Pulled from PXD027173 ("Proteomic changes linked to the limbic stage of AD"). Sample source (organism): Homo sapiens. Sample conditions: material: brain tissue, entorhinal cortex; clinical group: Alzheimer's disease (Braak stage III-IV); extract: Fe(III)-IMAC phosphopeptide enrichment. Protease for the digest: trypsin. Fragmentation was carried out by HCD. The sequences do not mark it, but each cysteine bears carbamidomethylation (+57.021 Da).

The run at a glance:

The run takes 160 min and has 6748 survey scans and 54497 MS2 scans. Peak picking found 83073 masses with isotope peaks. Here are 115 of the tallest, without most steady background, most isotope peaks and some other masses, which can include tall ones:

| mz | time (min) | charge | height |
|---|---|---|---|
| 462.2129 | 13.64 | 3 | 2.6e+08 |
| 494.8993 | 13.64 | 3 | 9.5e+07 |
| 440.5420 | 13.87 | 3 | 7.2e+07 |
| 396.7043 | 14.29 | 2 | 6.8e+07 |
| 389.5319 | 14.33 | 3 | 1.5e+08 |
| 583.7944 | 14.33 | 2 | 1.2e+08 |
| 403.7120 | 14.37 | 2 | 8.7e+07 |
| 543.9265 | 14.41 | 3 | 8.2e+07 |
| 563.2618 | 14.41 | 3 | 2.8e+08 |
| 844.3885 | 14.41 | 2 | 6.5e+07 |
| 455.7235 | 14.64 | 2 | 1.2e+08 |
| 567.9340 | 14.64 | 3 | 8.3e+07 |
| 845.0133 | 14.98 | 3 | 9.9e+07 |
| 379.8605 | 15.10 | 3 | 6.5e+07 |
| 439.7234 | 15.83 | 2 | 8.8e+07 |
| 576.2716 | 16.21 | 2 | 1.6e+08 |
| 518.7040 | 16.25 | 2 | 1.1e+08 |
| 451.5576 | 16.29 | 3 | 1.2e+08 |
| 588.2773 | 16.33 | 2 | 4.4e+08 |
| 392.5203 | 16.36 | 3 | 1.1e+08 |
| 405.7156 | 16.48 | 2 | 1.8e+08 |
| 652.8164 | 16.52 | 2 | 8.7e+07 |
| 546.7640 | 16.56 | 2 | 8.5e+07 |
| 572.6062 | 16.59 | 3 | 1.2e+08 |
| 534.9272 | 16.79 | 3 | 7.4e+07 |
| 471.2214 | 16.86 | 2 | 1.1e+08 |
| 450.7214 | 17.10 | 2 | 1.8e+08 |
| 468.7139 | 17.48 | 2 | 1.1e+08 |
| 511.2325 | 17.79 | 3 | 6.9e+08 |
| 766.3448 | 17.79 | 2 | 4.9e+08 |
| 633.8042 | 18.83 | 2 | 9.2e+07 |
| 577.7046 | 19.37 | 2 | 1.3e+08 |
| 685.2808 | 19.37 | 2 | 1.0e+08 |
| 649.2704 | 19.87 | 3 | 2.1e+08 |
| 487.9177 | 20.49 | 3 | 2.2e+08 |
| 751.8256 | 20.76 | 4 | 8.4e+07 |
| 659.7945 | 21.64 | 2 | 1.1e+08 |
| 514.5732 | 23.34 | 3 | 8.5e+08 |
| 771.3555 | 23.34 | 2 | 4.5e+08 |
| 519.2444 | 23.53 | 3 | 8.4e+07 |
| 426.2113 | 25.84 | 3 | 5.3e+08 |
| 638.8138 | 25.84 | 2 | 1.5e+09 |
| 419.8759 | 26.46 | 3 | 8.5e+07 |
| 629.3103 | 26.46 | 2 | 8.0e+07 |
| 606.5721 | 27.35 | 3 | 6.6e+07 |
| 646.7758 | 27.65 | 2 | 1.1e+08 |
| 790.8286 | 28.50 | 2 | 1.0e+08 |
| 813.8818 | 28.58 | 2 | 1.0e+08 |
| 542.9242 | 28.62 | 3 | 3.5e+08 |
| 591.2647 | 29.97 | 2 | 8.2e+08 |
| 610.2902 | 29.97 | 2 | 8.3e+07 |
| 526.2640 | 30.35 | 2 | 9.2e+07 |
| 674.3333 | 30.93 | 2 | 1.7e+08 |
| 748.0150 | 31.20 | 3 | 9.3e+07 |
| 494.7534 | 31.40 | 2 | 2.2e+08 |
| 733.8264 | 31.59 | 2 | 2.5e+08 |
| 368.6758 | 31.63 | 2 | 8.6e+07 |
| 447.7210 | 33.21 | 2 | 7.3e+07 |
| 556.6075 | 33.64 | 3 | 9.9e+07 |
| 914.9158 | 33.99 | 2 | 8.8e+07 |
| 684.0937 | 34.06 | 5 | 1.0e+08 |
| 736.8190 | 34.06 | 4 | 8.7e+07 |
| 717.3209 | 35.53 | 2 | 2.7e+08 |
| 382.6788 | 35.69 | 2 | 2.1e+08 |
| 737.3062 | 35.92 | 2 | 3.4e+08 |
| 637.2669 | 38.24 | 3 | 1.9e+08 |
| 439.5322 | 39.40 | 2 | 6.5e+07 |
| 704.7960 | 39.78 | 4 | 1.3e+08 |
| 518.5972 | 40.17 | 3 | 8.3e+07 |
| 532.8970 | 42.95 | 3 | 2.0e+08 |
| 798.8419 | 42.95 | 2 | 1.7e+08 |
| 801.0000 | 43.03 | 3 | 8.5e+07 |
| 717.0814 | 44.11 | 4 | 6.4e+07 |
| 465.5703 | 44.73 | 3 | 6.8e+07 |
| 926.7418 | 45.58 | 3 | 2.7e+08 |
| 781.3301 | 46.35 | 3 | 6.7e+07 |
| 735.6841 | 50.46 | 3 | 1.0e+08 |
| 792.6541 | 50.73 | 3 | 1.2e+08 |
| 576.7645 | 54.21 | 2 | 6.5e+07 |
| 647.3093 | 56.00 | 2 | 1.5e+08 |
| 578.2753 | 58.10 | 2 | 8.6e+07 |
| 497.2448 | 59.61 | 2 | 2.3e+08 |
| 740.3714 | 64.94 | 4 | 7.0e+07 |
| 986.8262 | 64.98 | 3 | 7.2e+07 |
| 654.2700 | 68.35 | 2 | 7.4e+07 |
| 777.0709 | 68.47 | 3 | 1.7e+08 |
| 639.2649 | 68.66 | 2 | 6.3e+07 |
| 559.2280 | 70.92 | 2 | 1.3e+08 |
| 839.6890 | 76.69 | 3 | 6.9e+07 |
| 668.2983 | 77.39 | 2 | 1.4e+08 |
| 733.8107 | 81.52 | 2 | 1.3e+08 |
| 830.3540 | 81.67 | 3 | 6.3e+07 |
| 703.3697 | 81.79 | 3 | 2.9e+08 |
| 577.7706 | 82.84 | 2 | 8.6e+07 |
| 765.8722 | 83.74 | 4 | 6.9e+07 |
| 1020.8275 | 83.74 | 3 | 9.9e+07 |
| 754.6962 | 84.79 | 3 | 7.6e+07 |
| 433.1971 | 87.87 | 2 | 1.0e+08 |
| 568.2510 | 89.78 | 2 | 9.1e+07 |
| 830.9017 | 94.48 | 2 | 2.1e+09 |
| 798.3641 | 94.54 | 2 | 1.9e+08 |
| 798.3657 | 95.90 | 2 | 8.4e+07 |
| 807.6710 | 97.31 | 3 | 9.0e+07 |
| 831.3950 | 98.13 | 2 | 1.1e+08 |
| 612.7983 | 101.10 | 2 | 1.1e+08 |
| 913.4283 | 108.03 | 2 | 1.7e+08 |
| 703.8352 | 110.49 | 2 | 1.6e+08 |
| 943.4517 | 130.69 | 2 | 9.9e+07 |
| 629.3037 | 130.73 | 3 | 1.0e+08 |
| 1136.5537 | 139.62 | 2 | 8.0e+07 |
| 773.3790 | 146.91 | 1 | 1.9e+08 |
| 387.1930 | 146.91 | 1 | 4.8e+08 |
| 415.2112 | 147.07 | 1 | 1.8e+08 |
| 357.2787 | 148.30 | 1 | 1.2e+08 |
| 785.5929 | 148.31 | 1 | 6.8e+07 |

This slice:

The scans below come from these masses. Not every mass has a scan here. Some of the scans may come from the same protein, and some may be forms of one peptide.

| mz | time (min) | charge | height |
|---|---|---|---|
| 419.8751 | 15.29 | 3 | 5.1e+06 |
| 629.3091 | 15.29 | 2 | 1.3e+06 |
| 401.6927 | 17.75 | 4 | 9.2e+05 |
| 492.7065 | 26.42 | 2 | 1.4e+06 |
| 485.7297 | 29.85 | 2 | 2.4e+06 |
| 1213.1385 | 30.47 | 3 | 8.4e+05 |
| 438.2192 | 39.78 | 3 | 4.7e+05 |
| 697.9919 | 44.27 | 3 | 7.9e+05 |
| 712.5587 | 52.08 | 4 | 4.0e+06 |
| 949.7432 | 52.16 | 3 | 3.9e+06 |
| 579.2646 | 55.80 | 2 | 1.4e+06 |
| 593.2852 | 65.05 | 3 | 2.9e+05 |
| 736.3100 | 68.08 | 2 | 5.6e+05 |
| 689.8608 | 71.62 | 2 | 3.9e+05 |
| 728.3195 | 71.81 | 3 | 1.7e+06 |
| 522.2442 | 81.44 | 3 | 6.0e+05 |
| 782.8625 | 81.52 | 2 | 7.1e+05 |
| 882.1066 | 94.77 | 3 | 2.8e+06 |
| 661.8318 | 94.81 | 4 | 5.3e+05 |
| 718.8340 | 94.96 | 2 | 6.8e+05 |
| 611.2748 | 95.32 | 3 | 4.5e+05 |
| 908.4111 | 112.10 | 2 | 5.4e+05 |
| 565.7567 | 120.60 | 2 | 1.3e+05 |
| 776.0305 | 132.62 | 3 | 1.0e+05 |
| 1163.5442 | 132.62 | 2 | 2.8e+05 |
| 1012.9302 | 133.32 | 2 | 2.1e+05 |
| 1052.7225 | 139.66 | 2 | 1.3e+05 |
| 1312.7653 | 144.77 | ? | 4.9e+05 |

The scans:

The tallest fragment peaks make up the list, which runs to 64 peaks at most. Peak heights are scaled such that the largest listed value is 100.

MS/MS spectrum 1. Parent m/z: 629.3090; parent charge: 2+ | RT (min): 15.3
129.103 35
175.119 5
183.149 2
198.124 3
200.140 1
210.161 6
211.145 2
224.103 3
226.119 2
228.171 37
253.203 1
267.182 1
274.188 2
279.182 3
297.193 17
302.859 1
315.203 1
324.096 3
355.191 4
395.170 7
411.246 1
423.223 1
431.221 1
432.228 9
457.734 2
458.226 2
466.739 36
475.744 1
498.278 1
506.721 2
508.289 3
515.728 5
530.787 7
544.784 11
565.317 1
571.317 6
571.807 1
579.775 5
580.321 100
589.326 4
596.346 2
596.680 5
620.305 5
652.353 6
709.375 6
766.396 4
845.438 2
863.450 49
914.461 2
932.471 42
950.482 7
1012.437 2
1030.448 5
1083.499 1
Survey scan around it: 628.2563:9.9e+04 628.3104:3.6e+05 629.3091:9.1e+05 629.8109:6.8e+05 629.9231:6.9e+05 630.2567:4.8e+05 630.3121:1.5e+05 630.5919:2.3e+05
Peptide: VKS[+79.9663]PGGPGSHVR
Reliability: confident, 99%
Lower-ranked matches: -
Fragment ions: 175.119 (y1), 274.188 (y2), 411.246 (y3), 498.278 (y4), 652.353 (y6), 709.375 (y7), 355.191 (y7++), 766.396 (y8), 863.450 (y9), 432.228 (y9++), 1030.448 (y10), 515.728 (y10++), 579.775 (y11++), 228.171 (b2), 395.170 (b3), 1083.499 (b11), 845.438 (y9-H2O), 423.223 (y9-H2O++), 932.471 (y10-H3PO4), 1012.437 (y10-H2O), 466.739 (y10-H3PO4++), 506.721 (y10-H2O++), 530.787 (y11-H3PO4++), 210.161 (b2-H2O), 211.145 (b2-NH3), 297.193 (b3-H3PO4), 508.289 (b6-H3PO4), 580.321 (precursor-H3PO4++), 620.305 (precursor-H2O++)

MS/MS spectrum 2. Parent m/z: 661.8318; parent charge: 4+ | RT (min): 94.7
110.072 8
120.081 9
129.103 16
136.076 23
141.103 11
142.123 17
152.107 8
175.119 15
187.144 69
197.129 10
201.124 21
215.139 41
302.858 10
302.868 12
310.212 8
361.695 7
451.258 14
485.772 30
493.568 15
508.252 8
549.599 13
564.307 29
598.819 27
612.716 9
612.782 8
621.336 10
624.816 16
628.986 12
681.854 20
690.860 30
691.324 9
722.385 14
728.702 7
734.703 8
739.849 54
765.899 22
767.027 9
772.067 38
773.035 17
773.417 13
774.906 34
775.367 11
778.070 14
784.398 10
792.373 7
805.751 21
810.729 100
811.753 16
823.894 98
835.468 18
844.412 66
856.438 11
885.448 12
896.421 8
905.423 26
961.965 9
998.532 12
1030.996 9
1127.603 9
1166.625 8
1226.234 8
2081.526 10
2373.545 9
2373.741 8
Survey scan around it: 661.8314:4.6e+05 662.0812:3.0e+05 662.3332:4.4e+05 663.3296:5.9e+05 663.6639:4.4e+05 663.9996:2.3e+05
Peptide: LTIQEHLYPAPSS[+79.9663]PEKEQLLDR
Reliability: confident, 98%
Lower-ranked matches: -
Fragment ions: 175.119 (y1), 773.417 (y6), 451.258 (y7++), 1127.603 (y9), 564.307 (y9++), 691.324 (y11++), 739.849 (y12++), 493.568 (y12+++), 775.367 (y13++), 823.894 (y14++), 549.599 (y14+++), 905.423 (y15++), 961.965 (y16++), 773.035 (y19+++), 810.729 (y20+++), 844.412 (y21+++), 215.139 (b2), 722.385 (b6), 361.695 (b6++), 835.468 (b7), 998.532 (b8), 1166.625 (b10), 598.819 (y10-H3PO4++), 690.860 (y12-H3PO4++), 774.906 (y14-H3PO4++), 856.438 (y15-H3PO4++), 896.421 (y15-H2O++), 197.129 (b2-H2O), 310.212 (b3-H2O), 187.144 (a2), 508.252 (internal-IQEH), 110.072 (imm(H)), 136.076 (imm(Y))

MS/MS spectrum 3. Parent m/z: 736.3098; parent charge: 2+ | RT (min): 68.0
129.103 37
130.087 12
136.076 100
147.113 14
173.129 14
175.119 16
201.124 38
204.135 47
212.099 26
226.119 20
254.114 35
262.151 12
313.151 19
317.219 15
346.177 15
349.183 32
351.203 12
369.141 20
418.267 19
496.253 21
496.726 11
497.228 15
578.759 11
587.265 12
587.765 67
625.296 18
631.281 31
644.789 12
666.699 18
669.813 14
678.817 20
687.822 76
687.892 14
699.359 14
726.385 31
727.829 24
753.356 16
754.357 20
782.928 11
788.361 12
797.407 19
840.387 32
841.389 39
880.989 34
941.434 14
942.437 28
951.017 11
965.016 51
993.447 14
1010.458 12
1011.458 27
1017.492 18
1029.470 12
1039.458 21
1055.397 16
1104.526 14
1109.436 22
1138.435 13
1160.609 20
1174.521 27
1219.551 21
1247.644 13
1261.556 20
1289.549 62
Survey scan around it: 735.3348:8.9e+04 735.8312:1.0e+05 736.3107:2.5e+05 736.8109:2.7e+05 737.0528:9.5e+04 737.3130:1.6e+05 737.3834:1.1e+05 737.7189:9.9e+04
Peptide: LSYS[+79.9663]TSQEFSSR
Reliability: confident, 98%
Lower-ranked matches: -
Fragment ions: 175.119 (y1), 262.151 (y2), 349.183 (y3), 496.253 (y4), 625.296 (y5), 753.356 (y6), 840.387 (y7), 941.434 (y8), 201.124 (b2), 1010.458 (y9-H3PO4), 587.265 (y10-H3PO4++), 346.177 (b3-H2O), 173.129 (a2), 136.076 (imm(Y))

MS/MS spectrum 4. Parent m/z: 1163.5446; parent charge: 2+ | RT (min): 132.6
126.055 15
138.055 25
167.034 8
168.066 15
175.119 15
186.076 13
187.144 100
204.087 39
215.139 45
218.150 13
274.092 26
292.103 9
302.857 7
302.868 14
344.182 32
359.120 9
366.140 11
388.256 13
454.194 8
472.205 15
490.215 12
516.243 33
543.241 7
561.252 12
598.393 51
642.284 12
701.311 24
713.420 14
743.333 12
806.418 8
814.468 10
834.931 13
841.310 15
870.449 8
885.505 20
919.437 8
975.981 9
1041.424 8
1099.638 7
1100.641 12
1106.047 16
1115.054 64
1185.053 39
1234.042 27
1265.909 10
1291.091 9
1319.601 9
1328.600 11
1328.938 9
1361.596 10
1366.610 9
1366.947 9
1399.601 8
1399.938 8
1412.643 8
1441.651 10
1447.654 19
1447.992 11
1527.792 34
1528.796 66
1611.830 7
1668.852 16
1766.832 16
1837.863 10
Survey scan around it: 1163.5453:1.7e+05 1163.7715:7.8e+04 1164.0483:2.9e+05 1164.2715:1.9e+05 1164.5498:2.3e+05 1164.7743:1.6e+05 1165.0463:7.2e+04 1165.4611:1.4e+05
Peptide: DSSSLAGT[+79.9663]PSDETLATDPLGLAK
Reliability: probable, 90%
Lower-ranked matches: -
Fragment ions: 218.150 (y2), 388.256 (y4), 598.393 (y6), 713.420 (y7), 814.468 (y8), 885.505 (y9), 1099.638 (y11), 1527.792 (y15), 490.215 (b5), 561.252 (b6), 359.120 (b4-H2O), 472.205 (b5-H2O), 543.241 (b6-H2O), 701.311 (b8-H3PO4), 344.182 (internal-ETL)

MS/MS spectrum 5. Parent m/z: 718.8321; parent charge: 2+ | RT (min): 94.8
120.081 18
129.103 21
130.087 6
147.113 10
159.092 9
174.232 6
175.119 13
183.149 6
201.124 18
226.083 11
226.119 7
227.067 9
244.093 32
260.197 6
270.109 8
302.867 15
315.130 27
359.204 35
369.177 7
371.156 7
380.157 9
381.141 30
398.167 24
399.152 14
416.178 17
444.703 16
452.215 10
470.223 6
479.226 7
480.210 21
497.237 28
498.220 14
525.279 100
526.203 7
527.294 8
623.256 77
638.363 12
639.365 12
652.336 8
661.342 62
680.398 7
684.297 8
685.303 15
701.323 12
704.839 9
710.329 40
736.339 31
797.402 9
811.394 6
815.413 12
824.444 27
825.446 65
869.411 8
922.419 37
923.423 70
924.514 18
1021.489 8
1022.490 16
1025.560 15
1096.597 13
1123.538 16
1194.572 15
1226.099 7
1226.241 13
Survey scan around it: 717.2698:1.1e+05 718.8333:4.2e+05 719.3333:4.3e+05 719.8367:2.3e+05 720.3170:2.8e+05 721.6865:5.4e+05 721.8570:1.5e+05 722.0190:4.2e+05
Peptide: QDATVWIPS[+79.9663]PSR
Reliability: confident, 98%
Lower-ranked matches: -
Fragment ions: 175.119 (y1), 359.204 (y3), 526.203 (y4), 623.256 (y5), 736.339 (y6), 922.419 (y7), 1021.489 (y8), 244.093 (b2), 315.130 (b3), 416.178 (b4), 701.323 (b6), 525.279 (y5-H3PO4), 638.363 (y6-H3PO4), 824.444 (y7-H3PO4), 226.083 (b2-H2O), 227.067 (b2-NH3), 398.167 (b4-H2O), 399.152 (b4-NH3), 497.237 (b5-H2O), 498.220 (b5-NH3), 684.297 (b6-NH3), 201.124 (internal-TV), 159.092 (imm(W))

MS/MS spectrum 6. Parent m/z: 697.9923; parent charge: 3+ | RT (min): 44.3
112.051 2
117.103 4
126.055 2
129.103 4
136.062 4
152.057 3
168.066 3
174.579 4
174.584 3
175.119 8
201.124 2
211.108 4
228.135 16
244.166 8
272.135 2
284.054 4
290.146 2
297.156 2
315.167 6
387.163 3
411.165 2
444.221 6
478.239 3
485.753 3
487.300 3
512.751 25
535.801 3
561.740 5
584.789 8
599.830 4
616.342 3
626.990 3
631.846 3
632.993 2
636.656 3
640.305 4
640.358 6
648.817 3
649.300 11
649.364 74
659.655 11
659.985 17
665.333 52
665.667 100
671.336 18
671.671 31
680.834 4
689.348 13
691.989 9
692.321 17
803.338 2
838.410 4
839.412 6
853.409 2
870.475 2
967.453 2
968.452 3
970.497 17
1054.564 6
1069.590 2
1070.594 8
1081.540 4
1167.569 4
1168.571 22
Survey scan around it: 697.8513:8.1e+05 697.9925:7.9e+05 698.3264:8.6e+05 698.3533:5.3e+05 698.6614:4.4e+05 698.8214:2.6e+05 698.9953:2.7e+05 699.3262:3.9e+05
Peptide: DRN[+0.9840]GNQLRS[+79.9663]PQEEALQR
Reliability: possible, 60%
Lower-ranked matches: another sequence or form, possible, 40%
Fragment ions: 175.119 (y1), 487.300 (y4), 616.342 (y5), 970.497 (y8), 485.753 (y8++), 853.409 (y14++), 272.135 (b2), 387.163 (b3), 478.239 (b8++), 561.740 (b9++), 803.338 (b13++), 512.751 (b9-H3PO4++), 665.333 (precursor-H3PO4+++), 691.989 (precursor-H2O+++), 692.321 (precursor-NH3+++), 665.667 (precursor-H3PO4+++ 13C)

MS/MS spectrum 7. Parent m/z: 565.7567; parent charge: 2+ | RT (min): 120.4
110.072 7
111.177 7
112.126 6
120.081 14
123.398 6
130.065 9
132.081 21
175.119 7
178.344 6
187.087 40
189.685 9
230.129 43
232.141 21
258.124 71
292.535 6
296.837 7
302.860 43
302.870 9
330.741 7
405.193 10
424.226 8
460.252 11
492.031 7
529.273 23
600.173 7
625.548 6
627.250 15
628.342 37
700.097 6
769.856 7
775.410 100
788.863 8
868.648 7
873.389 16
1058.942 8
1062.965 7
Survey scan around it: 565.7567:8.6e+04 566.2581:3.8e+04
Peptide: AWFVS[+79.9663]LDGR
Reliability: confident, 99%
Lower-ranked matches: -
Fragment ions: 175.119 (y1), 232.141 (y2), 460.252 (y4), 627.250 (y5), 873.389 (y7), 258.124 (b2), 405.193 (b3), 529.273 (y5-H3PO4), 628.342 (y6-H3PO4), 775.410 (y7-H3PO4), 230.129 (a2), 120.081 (imm(F))

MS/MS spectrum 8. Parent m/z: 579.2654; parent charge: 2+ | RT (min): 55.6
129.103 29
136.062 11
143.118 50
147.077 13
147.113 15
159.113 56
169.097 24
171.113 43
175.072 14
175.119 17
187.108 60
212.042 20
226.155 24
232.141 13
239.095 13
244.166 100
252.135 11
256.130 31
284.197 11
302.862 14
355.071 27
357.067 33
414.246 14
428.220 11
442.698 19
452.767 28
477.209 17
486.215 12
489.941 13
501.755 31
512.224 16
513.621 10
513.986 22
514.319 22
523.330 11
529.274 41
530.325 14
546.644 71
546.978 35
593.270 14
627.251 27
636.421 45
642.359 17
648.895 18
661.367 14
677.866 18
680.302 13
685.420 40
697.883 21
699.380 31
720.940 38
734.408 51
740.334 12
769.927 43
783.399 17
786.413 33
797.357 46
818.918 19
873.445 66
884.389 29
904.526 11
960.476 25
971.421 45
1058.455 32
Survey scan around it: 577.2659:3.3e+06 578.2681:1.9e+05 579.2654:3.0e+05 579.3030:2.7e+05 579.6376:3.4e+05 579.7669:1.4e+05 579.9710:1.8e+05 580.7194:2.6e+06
Peptide: VSSSGLDS[+79.9663]LGR
Reliability: confident, 99%
Lower-ranked matches: -
Fragment ions: 175.119 (y1), 232.141 (y2), 512.224 (y4), 627.251 (y5), 740.334 (y6), 797.357 (y7), 884.389 (y8), 442.698 (y8++), 971.421 (y9), 486.215 (y9++), 1058.455 (y10), 187.108 (b2), 414.246 (y4-H3PO4), 529.274 (y5-H3PO4), 642.359 (y6-H3PO4), 699.380 (y7-H3PO4), 786.413 (y8-H3PO4), 873.445 (y9-H3PO4), 477.209 (y9-H2O++), 960.476 (y10-H3PO4), 169.097 (b2-H2O), 256.130 (b3-H2O), 159.113 (a2)

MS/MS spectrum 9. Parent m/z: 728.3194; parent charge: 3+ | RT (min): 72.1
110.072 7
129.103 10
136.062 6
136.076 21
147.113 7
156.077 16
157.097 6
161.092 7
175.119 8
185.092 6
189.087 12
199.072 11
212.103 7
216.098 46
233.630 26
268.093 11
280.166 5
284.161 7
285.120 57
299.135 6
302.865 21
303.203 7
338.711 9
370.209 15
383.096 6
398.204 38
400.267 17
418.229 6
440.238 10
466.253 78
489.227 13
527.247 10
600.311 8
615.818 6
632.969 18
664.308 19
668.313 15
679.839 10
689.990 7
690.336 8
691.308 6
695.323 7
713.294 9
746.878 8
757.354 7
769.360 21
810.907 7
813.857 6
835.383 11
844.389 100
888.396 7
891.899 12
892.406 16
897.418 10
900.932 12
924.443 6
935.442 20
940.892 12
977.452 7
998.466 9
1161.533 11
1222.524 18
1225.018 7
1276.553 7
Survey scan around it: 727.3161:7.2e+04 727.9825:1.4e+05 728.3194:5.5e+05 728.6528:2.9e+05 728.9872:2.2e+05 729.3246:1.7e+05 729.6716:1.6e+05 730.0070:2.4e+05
Peptide: SQS[+79.9663]LPNSLDYTQTSDPGRH
Reliability: confident, 99%
Lower-ranked matches: -
Fragment ions: 156.077 (y1), 466.253 (y4), 233.630 (y4++), 668.313 (y6), 769.360 (y7), 897.418 (y8), 998.466 (y9), 1161.533 (y10), 1276.553 (y11), 695.323 (y12++), 844.389 (y15++), 900.932 (y16++), 216.098 (b2), 383.096 (b3), 835.383 (y15-H2O++), 935.442 (y17-H3PO4++), 199.072 (b2-NH3), 285.120 (b3-H3PO4), 398.204 (b4-H3PO4), 924.443 (b9-H3PO4), 161.092 (internal-TS-CO), 189.087 (internal-TS), 212.103 (internal-PN), 299.135 (internal-PNS), 527.247 (internal-PNSLD), 110.072 (imm(H)), 136.076 (imm(Y))

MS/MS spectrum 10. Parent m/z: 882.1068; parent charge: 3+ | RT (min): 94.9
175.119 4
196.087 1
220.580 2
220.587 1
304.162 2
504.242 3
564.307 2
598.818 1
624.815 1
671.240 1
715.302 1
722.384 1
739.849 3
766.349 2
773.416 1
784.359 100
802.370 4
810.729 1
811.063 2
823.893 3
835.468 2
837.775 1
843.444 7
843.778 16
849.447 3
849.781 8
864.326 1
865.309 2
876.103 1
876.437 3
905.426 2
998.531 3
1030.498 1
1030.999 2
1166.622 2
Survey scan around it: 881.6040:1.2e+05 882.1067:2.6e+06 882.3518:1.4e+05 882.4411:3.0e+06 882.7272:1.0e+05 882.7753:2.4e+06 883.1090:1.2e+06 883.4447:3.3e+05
Same neutral mass as scan 2, at another charge and at about the same time. The peaks in common include that scan's b10, y1, y6, y9++, y12++, y14++, y15++ and y20+++.
Peptide: LTIQEHLYPAPSS[+79.9663]PEKEQLLDR
Reliability: probable, 85%
Lower-ranked matches: another sequence or form, unlikely, 15%
Fragment ions: 175.119 (y1), 773.416 (y6), 564.307 (y9++), 739.849 (y12++), 823.893 (y14++), 905.426 (y15++), 1030.498 (y17++), 810.729 (y20+++), 722.384 (b6), 835.468 (b7), 998.531 (b8), 1166.622 (b10), 598.818 (y10-H3PO4++), 849.447 (precursor-H3PO4+++), 876.103 (precursor-H2O+++), 876.437 (precursor-NH3+++), 811.063 (y20+++ 13C), 849.781 (precursor-H3PO4+++ 13C), 1030.999 (y17++ 13C)

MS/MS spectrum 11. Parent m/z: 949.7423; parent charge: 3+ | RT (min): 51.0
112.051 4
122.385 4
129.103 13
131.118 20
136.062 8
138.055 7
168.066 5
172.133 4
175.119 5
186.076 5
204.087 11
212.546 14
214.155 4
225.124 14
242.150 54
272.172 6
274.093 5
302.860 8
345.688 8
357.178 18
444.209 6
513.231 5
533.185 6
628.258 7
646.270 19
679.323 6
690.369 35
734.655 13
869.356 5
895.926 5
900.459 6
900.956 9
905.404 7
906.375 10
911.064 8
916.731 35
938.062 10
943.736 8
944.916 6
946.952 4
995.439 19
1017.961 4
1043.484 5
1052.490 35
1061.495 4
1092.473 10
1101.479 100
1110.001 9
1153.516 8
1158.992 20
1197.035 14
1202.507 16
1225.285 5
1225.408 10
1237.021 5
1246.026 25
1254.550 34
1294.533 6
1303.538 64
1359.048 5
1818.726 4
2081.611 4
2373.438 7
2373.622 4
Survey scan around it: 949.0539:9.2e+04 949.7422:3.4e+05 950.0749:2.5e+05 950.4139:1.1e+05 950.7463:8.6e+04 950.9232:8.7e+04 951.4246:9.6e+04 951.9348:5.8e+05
Peptide: LQDSSDPDTGSEEEGSSRLS[+79.9663]PPHSPR
Reliability: likely, 70%
Lower-ranked matches: LQDSSDPDTGSEEEGSS[+79.9663]RLSPPHSPR, unlikely, 10%; LQDSSDPDTGSEEEGS[+79.9663]SRLSPPHSPR, unlikely, 10%
Same sequence; the site is what is uncertain.
Fragment ions (top candidate): 175.119 (y1), 272.172 (y2), 690.369 (y6), 345.688 (y6++), 679.323 (y12++), 944.916 (y17++), 995.439 (y18++), 1101.479 (y20++), 1158.992 (y21++), 1202.507 (y22++), 1246.026 (y23++), 1303.538 (y24++), 869.356 (y24+++), 242.150 (b2), 357.178 (b3), 444.209 (b4), 646.270 (b6), 895.926 (y17-H3PO4++), 1052.490 (y20-H3PO4++), 1092.473 (y20-H2O++), 1110.001 (y21-H3PO4++), 1153.516 (y22-H3PO4++), 1197.035 (y23-H3PO4++), 1237.021 (y23-H2O++), 1254.550 (y24-H3PO4++), 1294.533 (y24-H2O++), 1359.048 (y25-NH3++), 225.124 (b2-NH3), 513.231 (b5-H2O), 628.258 (b6-H2O), 214.155 (a2), 943.736 (precursor-H2O+++)

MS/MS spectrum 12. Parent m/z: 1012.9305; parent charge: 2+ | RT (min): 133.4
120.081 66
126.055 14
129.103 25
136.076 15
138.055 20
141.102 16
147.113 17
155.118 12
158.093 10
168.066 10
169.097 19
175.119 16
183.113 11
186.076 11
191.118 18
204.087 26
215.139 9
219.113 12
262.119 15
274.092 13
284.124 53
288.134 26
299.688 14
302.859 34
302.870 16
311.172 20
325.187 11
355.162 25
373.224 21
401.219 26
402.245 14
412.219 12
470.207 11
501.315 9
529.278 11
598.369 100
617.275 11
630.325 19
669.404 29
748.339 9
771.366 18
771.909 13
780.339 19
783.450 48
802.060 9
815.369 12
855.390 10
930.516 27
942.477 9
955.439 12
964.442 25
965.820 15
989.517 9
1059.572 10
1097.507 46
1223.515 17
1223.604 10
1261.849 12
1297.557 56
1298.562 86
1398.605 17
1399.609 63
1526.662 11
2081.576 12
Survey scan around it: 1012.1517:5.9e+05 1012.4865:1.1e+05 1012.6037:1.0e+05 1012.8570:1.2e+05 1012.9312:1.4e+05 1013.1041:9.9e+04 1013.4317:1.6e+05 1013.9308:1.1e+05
Peptide: AFS[+79.9663]IQTPEQYYFCYK
Reliability: confident, 99%
Lower-ranked matches: -
Fragment ions: 147.113 (y1), 470.207 (y3), 617.275 (y4), 780.339 (y5), 1297.557 (y9), 1398.605 (y10), 1526.662 (y11), 219.113 (b2), 129.103 (y1-H2O), 288.134 (b3-H3PO4), 401.219 (b4-H3PO4), 529.278 (b5-H3PO4), 630.325 (b6-H3PO4), 191.118 (a2), 355.162 (internal-PEQ), 120.081 (imm(F)), 136.076 (imm(Y)), 1298.562 (y9 13C)

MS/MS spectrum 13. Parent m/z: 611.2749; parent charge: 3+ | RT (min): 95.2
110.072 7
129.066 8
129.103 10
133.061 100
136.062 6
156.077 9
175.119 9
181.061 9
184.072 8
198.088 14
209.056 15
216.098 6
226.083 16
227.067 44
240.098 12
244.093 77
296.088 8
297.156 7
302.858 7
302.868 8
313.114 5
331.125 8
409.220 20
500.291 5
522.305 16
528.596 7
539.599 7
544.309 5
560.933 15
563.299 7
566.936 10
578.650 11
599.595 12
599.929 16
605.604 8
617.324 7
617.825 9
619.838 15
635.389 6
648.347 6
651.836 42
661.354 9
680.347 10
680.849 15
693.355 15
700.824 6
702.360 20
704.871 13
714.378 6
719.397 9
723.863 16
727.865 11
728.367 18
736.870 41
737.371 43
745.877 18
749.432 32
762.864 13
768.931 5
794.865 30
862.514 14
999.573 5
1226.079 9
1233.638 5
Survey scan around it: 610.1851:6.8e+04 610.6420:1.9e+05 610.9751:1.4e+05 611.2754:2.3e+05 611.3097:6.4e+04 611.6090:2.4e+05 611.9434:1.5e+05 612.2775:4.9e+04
Peptide: DQSTS[+79.9663]M[+15.9949]SHINLLFSR
Reliability: probable, 95%
Lower-ranked matches: -
Fragment ions: 175.119 (y1), 409.220 (y3), 522.305 (y4), 635.389 (y5), 749.432 (y6), 862.514 (y7), 999.573 (y8), 500.291 (y8++), 1233.638 (y10), 617.324 (y10++), 700.824 (y11++), 794.865 (y13++), 244.093 (b2), 331.125 (b3), 651.836 (y11-H3PO4++), 702.360 (y12-H3PO4++), 745.877 (y13-H3PO4++), 762.864 (y13-CH4SO++), 226.083 (b2-H2O), 227.067 (b2-NH3), 313.114 (b3-H2O), 216.098 (a2), 605.604 (precursor-NH3+++), 110.072 (imm(H)), 617.825 (y10++ 13C)

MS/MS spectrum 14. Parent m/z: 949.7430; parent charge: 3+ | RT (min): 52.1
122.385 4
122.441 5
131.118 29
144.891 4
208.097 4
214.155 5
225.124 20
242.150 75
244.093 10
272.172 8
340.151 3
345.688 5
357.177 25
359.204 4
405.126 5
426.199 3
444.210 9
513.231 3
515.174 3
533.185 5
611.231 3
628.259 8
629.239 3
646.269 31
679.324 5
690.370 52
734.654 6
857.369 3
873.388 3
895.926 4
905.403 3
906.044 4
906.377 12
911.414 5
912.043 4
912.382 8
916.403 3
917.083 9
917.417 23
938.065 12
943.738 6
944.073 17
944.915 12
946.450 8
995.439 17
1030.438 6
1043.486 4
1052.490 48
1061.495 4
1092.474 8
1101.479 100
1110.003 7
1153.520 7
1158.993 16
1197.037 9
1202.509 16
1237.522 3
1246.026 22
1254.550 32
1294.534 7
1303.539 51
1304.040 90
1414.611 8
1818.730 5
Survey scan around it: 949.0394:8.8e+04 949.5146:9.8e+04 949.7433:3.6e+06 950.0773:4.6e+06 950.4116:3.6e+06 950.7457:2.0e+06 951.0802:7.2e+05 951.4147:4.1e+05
Peptide: LQDSSDPDTGSEEEGSSRLS[+79.9663]PPHSPR
Reliability: probable, 95%
Lower-ranked matches: -
Fragment ions: 272.172 (y2), 359.204 (y3), 690.370 (y6), 345.688 (y6++), 857.369 (y7), 679.324 (y12++), 916.403 (y16++), 944.915 (y17++), 995.439 (y18++), 1101.479 (y20++), 1158.993 (y21++), 1202.509 (y22++), 1246.026 (y23++), 1303.539 (y24++), 912.043 (y25+++), 242.150 (b2), 357.177 (b3), 444.210 (b4), 646.269 (b6), 895.926 (y17-H3PO4++), 946.450 (y18-H3PO4++), 1052.490 (y20-H3PO4++), 1092.474 (y20-H2O++), 1110.003 (y21-H3PO4++), 1153.520 (y22-H3PO4++), 1197.037 (y23-H3PO4++), 1237.522 (y23-NH3++), 1254.550 (y24-H3PO4++), 1294.534 (y24-H2O++), 225.124 (b2-NH3), 340.151 (b3-NH3), 426.199 (b4-H2O), 513.231 (b5-H2O), 628.259 (b6-H2O), 629.239 (b6-NH3), 1030.438 (b20-H3PO4++), 214.155 (a2), 917.083 (precursor-H3PO4+++), 943.738 (precursor-H2O+++), 944.073 (precursor-NH3+++), 244.093 (internal-QD), 405.126 (internal-DSSD), 912.382 (y25+++ 13C), 917.417 (precursor-H3PO4+++ 13C), 1304.040 (y24++ 13C)

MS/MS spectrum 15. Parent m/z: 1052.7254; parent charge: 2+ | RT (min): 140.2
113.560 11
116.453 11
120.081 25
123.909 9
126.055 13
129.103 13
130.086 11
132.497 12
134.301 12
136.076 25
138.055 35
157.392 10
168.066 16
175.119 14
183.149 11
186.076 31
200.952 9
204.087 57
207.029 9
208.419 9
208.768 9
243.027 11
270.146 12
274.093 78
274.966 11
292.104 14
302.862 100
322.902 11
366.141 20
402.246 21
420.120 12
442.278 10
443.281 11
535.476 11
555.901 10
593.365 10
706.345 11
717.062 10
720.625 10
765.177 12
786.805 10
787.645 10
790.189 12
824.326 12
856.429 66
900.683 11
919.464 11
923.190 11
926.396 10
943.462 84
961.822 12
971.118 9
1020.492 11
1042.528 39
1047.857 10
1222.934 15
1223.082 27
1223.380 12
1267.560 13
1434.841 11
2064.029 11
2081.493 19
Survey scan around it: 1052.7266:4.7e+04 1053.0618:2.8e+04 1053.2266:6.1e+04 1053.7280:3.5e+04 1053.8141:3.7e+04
Peptide: unassigned

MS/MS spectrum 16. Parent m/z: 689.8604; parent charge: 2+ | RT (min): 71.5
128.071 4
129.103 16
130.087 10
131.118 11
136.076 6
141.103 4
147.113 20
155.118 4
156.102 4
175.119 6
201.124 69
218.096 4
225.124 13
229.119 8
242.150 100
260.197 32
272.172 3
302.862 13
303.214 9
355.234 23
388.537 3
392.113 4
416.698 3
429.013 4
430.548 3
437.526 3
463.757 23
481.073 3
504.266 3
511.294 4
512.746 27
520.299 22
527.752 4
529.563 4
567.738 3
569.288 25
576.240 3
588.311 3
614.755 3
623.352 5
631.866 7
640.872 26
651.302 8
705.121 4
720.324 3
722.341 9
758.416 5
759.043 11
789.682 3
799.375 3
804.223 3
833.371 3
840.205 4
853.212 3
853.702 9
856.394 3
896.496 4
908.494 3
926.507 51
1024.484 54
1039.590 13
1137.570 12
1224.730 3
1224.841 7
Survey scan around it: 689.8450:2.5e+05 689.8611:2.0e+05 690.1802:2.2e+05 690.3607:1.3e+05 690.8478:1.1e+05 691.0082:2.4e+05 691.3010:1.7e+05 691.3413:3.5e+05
Peptide: LQLPAGLESS[+79.9663]KR
Reliability: possible, 50%
Lower-ranked matches: LQLPAGLES[+79.9663]SKR, possible, 45%
Same sequence; the site is what is uncertain.
Fragment ions (top candidate): 175.119 (y1), 303.214 (y2), 799.375 (y6), 856.394 (y7), 1024.484 (y9), 512.746 (y9++), 1137.570 (y10), 569.288 (y10++), 242.150 (b2), 355.234 (b3), 588.311 (y5-H3PO4), 758.416 (y7-H3PO4), 926.507 (y9-H3PO4), 463.757 (y9-H3PO4++), 1039.590 (y10-H3PO4), 520.299 (y10-H3PO4++), 225.124 (b2-NH3), 640.872 (precursor-H3PO4++)

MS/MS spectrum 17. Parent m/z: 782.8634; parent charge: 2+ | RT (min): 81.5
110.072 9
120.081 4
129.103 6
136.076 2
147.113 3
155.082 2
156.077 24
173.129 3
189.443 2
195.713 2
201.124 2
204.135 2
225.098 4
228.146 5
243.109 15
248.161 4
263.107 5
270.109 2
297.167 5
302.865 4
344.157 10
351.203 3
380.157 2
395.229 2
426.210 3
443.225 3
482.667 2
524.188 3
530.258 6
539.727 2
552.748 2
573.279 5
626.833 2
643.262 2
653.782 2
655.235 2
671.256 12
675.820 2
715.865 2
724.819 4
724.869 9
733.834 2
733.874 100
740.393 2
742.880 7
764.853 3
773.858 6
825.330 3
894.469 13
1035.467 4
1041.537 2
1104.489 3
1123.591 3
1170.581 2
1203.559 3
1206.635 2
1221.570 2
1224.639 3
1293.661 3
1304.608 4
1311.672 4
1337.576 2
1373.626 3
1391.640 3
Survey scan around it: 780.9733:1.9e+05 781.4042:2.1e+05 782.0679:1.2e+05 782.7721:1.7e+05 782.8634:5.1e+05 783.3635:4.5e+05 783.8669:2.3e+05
Peptide: RAS[+79.9663]EFPGPLSVTSH
Reliability: confident, 99%
Lower-ranked matches: -
Fragment ions: 156.077 (y1), 243.109 (y2), 344.157 (y3), 443.225 (y4), 530.258 (y5), 740.393 (y7), 894.469 (y9), 1041.537 (y10), 1170.581 (y11), 1337.576 (y12), 228.146 (b2), 524.188 (b4), 671.256 (b5), 825.330 (b7), 1035.467 (b9), 1221.570 (b11), 225.098 (y2-H2O), 297.167 (b3-H3PO4), 426.210 (b4-H3PO4), 573.279 (b5-H3PO4), 1104.489 (b10-H2O), 552.748 (b10-H2O++), 1123.591 (b11-H3PO4), 1203.559 (b11-H2O), 1224.639 (b12-H3PO4), 1304.608 (b12-H2O), 1311.672 (b13-H3PO4), 1391.640 (b13-H2O), 643.262 (a5), 733.874 (precursor-H3PO4++), 773.858 (precursor-H2O++), 155.082 (internal-PG), 173.129 (internal-LS-CO), 201.124 (internal-LS), 110.072 (imm(H)), 120.081 (imm(F))

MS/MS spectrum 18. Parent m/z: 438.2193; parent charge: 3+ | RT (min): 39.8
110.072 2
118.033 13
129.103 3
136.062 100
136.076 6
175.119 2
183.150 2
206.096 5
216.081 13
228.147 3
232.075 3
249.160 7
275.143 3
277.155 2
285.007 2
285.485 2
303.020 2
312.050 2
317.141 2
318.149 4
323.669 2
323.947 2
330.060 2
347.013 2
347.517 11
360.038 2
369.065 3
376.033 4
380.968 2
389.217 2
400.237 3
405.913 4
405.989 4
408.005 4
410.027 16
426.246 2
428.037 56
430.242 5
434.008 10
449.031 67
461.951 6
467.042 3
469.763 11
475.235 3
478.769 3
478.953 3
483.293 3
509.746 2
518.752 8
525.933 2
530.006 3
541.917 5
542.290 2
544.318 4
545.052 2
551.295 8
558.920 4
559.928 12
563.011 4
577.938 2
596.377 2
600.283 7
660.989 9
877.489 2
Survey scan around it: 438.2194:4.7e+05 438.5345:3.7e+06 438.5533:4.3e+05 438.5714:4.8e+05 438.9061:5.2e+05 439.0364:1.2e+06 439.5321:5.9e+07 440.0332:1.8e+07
Peptide: IYSPVRS[+79.9663]PSAR
Reliability: probable, 85%
Lower-ranked matches: another sequence or form, unlikely, 15%
Fragment ions: 175.119 (y1), 430.242 (y4), 475.235 (y8++), 518.752 (y9++), 600.283 (y10++), 277.155 (b2), 228.147 (y2-H2O), 426.246 (y8-H3PO4++), 469.763 (y9-H3PO4++), 509.746 (y9-H2O++), 551.295 (y10-H3PO4++), 249.160 (a2), 136.076 (imm(Y))

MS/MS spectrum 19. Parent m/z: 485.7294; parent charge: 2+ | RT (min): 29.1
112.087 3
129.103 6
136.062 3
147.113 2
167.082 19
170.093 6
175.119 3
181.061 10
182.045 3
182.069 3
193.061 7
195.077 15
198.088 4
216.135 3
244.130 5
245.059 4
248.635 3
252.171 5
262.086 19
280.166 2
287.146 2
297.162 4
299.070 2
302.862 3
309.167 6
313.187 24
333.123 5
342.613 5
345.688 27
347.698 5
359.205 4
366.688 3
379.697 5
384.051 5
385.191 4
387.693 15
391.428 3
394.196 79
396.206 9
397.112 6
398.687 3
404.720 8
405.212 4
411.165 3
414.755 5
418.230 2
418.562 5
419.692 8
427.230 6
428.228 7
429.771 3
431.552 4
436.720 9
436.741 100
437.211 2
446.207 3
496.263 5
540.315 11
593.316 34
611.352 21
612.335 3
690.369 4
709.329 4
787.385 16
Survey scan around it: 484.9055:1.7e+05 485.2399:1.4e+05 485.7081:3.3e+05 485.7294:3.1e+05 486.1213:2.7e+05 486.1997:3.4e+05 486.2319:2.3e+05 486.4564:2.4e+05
Against scan 14, this peptide measures about 1876.76 Da lighter. Shared peaks include that scan's y3, y6 and y6++.
Peptide: LS[+79.9663]PPHSPR
Reliability: likely, 65%
Lower-ranked matches: another sequence or form, unlikely, 35%
Fragment ions: 175.119 (y1), 359.205 (y3), 496.263 (y4), 248.635 (y4++), 593.316 (y5), 297.162 (y5++), 690.369 (y6), 345.688 (y6++), 280.166 (b3-H3PO4), 436.741 (precursor-H3PO4++), 112.087 (imm(R-NH3))

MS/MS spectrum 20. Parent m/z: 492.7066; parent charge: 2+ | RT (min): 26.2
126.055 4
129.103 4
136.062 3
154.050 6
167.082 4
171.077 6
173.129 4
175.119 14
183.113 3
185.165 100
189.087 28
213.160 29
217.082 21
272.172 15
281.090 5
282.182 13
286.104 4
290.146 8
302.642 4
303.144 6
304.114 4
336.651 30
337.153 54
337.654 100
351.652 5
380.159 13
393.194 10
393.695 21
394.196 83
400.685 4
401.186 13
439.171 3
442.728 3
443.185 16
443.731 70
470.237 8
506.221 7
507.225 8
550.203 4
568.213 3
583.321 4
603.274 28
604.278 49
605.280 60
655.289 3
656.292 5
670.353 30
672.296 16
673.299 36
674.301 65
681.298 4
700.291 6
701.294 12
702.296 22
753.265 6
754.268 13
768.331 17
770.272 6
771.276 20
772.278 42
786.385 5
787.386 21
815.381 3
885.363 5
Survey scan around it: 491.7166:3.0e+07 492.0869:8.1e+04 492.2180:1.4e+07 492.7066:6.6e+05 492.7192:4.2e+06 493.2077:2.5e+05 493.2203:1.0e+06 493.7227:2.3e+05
Peptide: SESLES[+79.9663]PR
Reliability: probable, 90%
Lower-ranked matches: -
Fragment ions: 175.119 (y1), 272.172 (y2), 439.171 (y3), 568.213 (y4), 681.298 (y5), 768.331 (y6), 217.082 (b2), 304.114 (b3), 470.237 (y4-H3PO4), 550.203 (y4-H2O), 583.321 (y5-H3PO4), 670.353 (y6-H3PO4), 286.104 (b3-H2O), 189.087 (a2)

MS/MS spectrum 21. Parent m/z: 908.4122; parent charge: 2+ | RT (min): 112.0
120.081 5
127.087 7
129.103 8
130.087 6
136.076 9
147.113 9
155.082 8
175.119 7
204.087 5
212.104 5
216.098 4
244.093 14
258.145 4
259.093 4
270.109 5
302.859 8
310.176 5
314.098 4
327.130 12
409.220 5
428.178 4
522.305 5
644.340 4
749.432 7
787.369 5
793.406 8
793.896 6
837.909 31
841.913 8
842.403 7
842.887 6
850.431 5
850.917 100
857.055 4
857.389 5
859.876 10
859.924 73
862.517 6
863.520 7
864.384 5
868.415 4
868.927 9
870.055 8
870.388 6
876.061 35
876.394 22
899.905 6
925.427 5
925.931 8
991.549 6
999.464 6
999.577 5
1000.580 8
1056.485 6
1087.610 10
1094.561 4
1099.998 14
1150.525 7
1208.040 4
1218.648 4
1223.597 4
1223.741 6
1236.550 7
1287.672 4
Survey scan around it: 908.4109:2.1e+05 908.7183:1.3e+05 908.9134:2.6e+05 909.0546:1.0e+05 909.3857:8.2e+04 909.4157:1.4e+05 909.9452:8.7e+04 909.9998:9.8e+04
Relative to scan 13, the neutral mass is about 15.99 Da lighter. Recurring here: that scan's b2, y1, y3, y4, y6, y7 and y8.
Peptide: DQSTSMS[+79.9663]HINLLFSR
Reliability: possible, 55%
Lower-ranked matches: DQSTS[+79.9663]MSHINLLFSR, unlikely, 15%; DQST[+79.9663]SMSHINLLFSR, unlikely, 10%; DQS[+79.9663]TSMSHINLLFSR, unlikely, 10%
Same sequence; the site is what is uncertain.
Fragment ions (top candidate): 175.119 (y1), 409.220 (y3), 522.305 (y4), 749.432 (y6), 862.517 (y7), 999.577 (y8), 244.093 (b2), 314.098 (b3-NH3), 216.098 (a2), 899.905 (precursor-NH3++), 120.081 (imm(F))

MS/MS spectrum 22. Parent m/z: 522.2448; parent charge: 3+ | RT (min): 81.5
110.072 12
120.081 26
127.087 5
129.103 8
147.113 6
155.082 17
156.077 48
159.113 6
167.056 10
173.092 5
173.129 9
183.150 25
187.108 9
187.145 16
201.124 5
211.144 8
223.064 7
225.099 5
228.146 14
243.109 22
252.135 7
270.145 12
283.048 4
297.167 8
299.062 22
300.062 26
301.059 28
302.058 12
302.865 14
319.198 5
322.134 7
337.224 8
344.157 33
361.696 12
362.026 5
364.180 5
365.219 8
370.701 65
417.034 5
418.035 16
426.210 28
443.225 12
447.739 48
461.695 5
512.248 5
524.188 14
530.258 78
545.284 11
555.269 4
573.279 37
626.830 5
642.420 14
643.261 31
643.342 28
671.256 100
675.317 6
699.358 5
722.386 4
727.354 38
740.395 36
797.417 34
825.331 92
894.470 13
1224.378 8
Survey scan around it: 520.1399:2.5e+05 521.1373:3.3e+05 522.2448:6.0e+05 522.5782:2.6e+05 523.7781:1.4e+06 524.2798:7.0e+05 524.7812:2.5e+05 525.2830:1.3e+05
Same neutral mass as scan 17, in a different charge state and at about the same time. Shared peaks include that scan's b7, y1, y2, y3, y4, y5, y7 and y9.
Peptide: RAS[+79.9663]EFPGPLSVTSH
Reliability: confident, 99%
Lower-ranked matches: -
Fragment ions: 156.077 (y1), 243.109 (y2), 344.157 (y3), 443.225 (y4), 530.258 (y5), 643.342 (y6), 740.395 (y7), 370.701 (y7++), 797.417 (y8), 894.470 (y9), 447.739 (y9++), 228.146 (b2), 524.188 (b4), 671.256 (b5), 825.331 (b7), 461.695 (b8++), 225.099 (y2-H2O), 512.248 (y5-H2O), 722.386 (y7-H2O), 361.696 (y7-H2O++), 297.167 (b3-H3PO4), 426.210 (b4-H3PO4), 573.279 (b5-H3PO4), 727.354 (b7-H3PO4), 364.180 (b7-H3PO4++), 643.261 (a5), 127.087 (internal-PG-CO), 155.082 (internal-PG), 159.113 (internal-SV-CO), 173.129 (internal-LS-CO), 183.150 (internal-PL-CO), 187.108 (internal-SV), 201.124 (internal-LS), 211.144 (internal-PL), 252.135 (internal-PGP), 365.219 (internal-PGPL), 110.072 (imm(H)), 120.081 (imm(F))

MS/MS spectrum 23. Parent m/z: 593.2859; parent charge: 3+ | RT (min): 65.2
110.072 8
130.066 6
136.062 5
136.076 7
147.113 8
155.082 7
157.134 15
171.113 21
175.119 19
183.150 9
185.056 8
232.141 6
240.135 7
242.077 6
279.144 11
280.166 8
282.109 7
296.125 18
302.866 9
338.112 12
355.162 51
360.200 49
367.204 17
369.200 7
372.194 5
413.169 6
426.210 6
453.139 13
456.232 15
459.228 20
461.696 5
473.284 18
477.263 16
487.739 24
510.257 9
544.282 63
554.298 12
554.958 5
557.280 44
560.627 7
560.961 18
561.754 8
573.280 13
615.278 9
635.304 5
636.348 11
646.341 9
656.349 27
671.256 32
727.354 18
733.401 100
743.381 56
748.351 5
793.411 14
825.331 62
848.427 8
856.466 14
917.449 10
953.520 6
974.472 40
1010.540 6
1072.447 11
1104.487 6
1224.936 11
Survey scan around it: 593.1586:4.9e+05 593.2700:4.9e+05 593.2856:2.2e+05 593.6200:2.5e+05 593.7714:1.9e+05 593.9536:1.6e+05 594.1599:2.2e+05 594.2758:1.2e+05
Relative to scan 22, the neutral mass is about 213.12 Da heavier. Recurring here: that scan's b5, b7 and b8++. Shifted by that mass: scan 22's y1 to 369.200 (y3 here), y2 to 456.232 (y4 here), y3 to 557.280 (y5 here), y4 to 656.349 (y6 here), y5 to 743.381 (y7 here).
Peptide: RAS[+79.9663]EFPGPLSVTSHGR
Reliability: confident, 99%
Lower-ranked matches: -
Fragment ions: 175.119 (y1), 232.141 (y2), 369.200 (y3), 456.232 (y4), 557.280 (y5), 279.144 (y5++), 656.349 (y6), 743.381 (y7), 372.194 (y7++), 856.466 (y8), 953.520 (y9), 477.263 (y9++), 1010.540 (y10), 554.298 (y11++), 671.256 (b5), 825.331 (b7), 413.169 (b7++), 461.696 (b8++), 561.754 (b10++), 426.210 (b4-H3PO4), 573.280 (b5-H3PO4), 727.354 (b7-H3PO4), 1104.487 (b10-H2O), 560.627 (precursor-H3PO4+++), 110.072 (imm(H))

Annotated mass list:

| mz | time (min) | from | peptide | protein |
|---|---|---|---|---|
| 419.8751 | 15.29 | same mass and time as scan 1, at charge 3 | VKS[+79.9663]PGGPGSHVR | TRIM3 |
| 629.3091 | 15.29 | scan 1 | VKS[+79.9663]PGGPGSHVR | TRIM3 |
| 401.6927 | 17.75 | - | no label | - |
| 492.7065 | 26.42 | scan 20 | SESLES[+79.9663]PR | ARHGEF2 |
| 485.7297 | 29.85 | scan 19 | LS[+79.9663]PPHSPR (uncertain) | ARHGEF2, if the peptide is right |
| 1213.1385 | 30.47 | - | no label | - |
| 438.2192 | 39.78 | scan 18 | IYSPVRS[+79.9663]PSAR | PLEKHA6 |
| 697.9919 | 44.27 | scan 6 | DRN[+0.9840]GNQLRS[+79.9663]PQEEALQR (uncertain) | ARHGEF2, if the peptide is right |
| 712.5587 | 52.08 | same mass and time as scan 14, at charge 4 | LQDSSDPDTGSEEEGSSRLS[+79.9663]PPHSPR | ARHGEF2 |
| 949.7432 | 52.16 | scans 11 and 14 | LQDSSDPDTGSEEEGSSRLS[+79.9663]PPHSPR | ARHGEF2 |
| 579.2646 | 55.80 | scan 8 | VSSSGLDS[+79.9663]LGR | PPFIA3 |
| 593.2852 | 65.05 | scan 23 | RAS[+79.9663]EFPGPLSVTSHGR | FAM171A1 |
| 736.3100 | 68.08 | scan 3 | LSYS[+79.9663]TSQEFSSR | FAM171A1 |
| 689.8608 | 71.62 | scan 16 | LQLPAGLESS[+79.9663]KR (site uncertain) | FAM171A1 |
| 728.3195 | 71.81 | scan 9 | SQS[+79.9663]LPNSLDYTQTSDPGRH | RMDN3 |
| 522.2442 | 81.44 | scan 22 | RAS[+79.9663]EFPGPLSVTSH | FAM171A1 |
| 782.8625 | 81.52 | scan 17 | RAS[+79.9663]EFPGPLSVTSH | FAM171A1 |
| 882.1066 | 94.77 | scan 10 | LTIQEHLYPAPSS[+79.9663]PEKEQLLDR | FAM171A1 |
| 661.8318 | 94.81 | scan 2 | LTIQEHLYPAPSS[+79.9663]PEKEQLLDR | FAM171A1 |
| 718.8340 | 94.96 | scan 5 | QDATVWIPS[+79.9663]PSR | PLEKHA6 |
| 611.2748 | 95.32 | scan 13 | DQSTS[+79.9663]M[+15.9949]SHINLLFSR | FAM171A1 |
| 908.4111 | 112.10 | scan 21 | DQSTSMS[+79.9663]HINLLFSR (site uncertain) | FAM171A1 |
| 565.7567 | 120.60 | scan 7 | AWFVS[+79.9663]LDGR | FAM171A1 (or a close relative) |
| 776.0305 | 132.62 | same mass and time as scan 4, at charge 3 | DSSSLAGT[+79.9663]PSDETLATDPLGLAK | PPFIA3 |
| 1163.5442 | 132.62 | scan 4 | DSSSLAGT[+79.9663]PSDETLATDPLGLAK | PPFIA3 |
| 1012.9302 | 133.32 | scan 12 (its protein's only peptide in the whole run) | AFS[+79.9663]IQTPEQYYFCYK | PTPN9 (rests on one peptide) |
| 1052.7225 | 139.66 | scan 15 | no label | - |
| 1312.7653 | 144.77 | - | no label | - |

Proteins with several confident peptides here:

- Scans 2, 3, 7, 10, 13, 16, 17, 21, 22 and 23: 7 peptides of Protein FAM171A1 (FAM171A1, Q5VUB5). These scans cover residues 342-384, 417-428, 513-534 and 707-715 of its 890 residues. 1 of the peptides could also come from a close relative.
- Scans 4 and 8: 2 peptides of Liprin-alpha-3 (PPFIA3, O75145). These scans cover residues 638-648 and 785-807 of its 1194 residues.
- Scans 5 and 18: 2 peptides of Pleckstrin homology domain-containing family A member 6 (PLEKHA6, Q9Y2H5). These scans cover residues 418-429 and 470-480 of its 1048 residues.
- Scans 11, 14 and 20: 2 peptides of Rho guanine nucleotide exchange factor 2 (ARHGEF2, Q92974). These scans cover residues 643-650 and 937-962 of its 986 residues. Scans 6 and 19 may belong here too.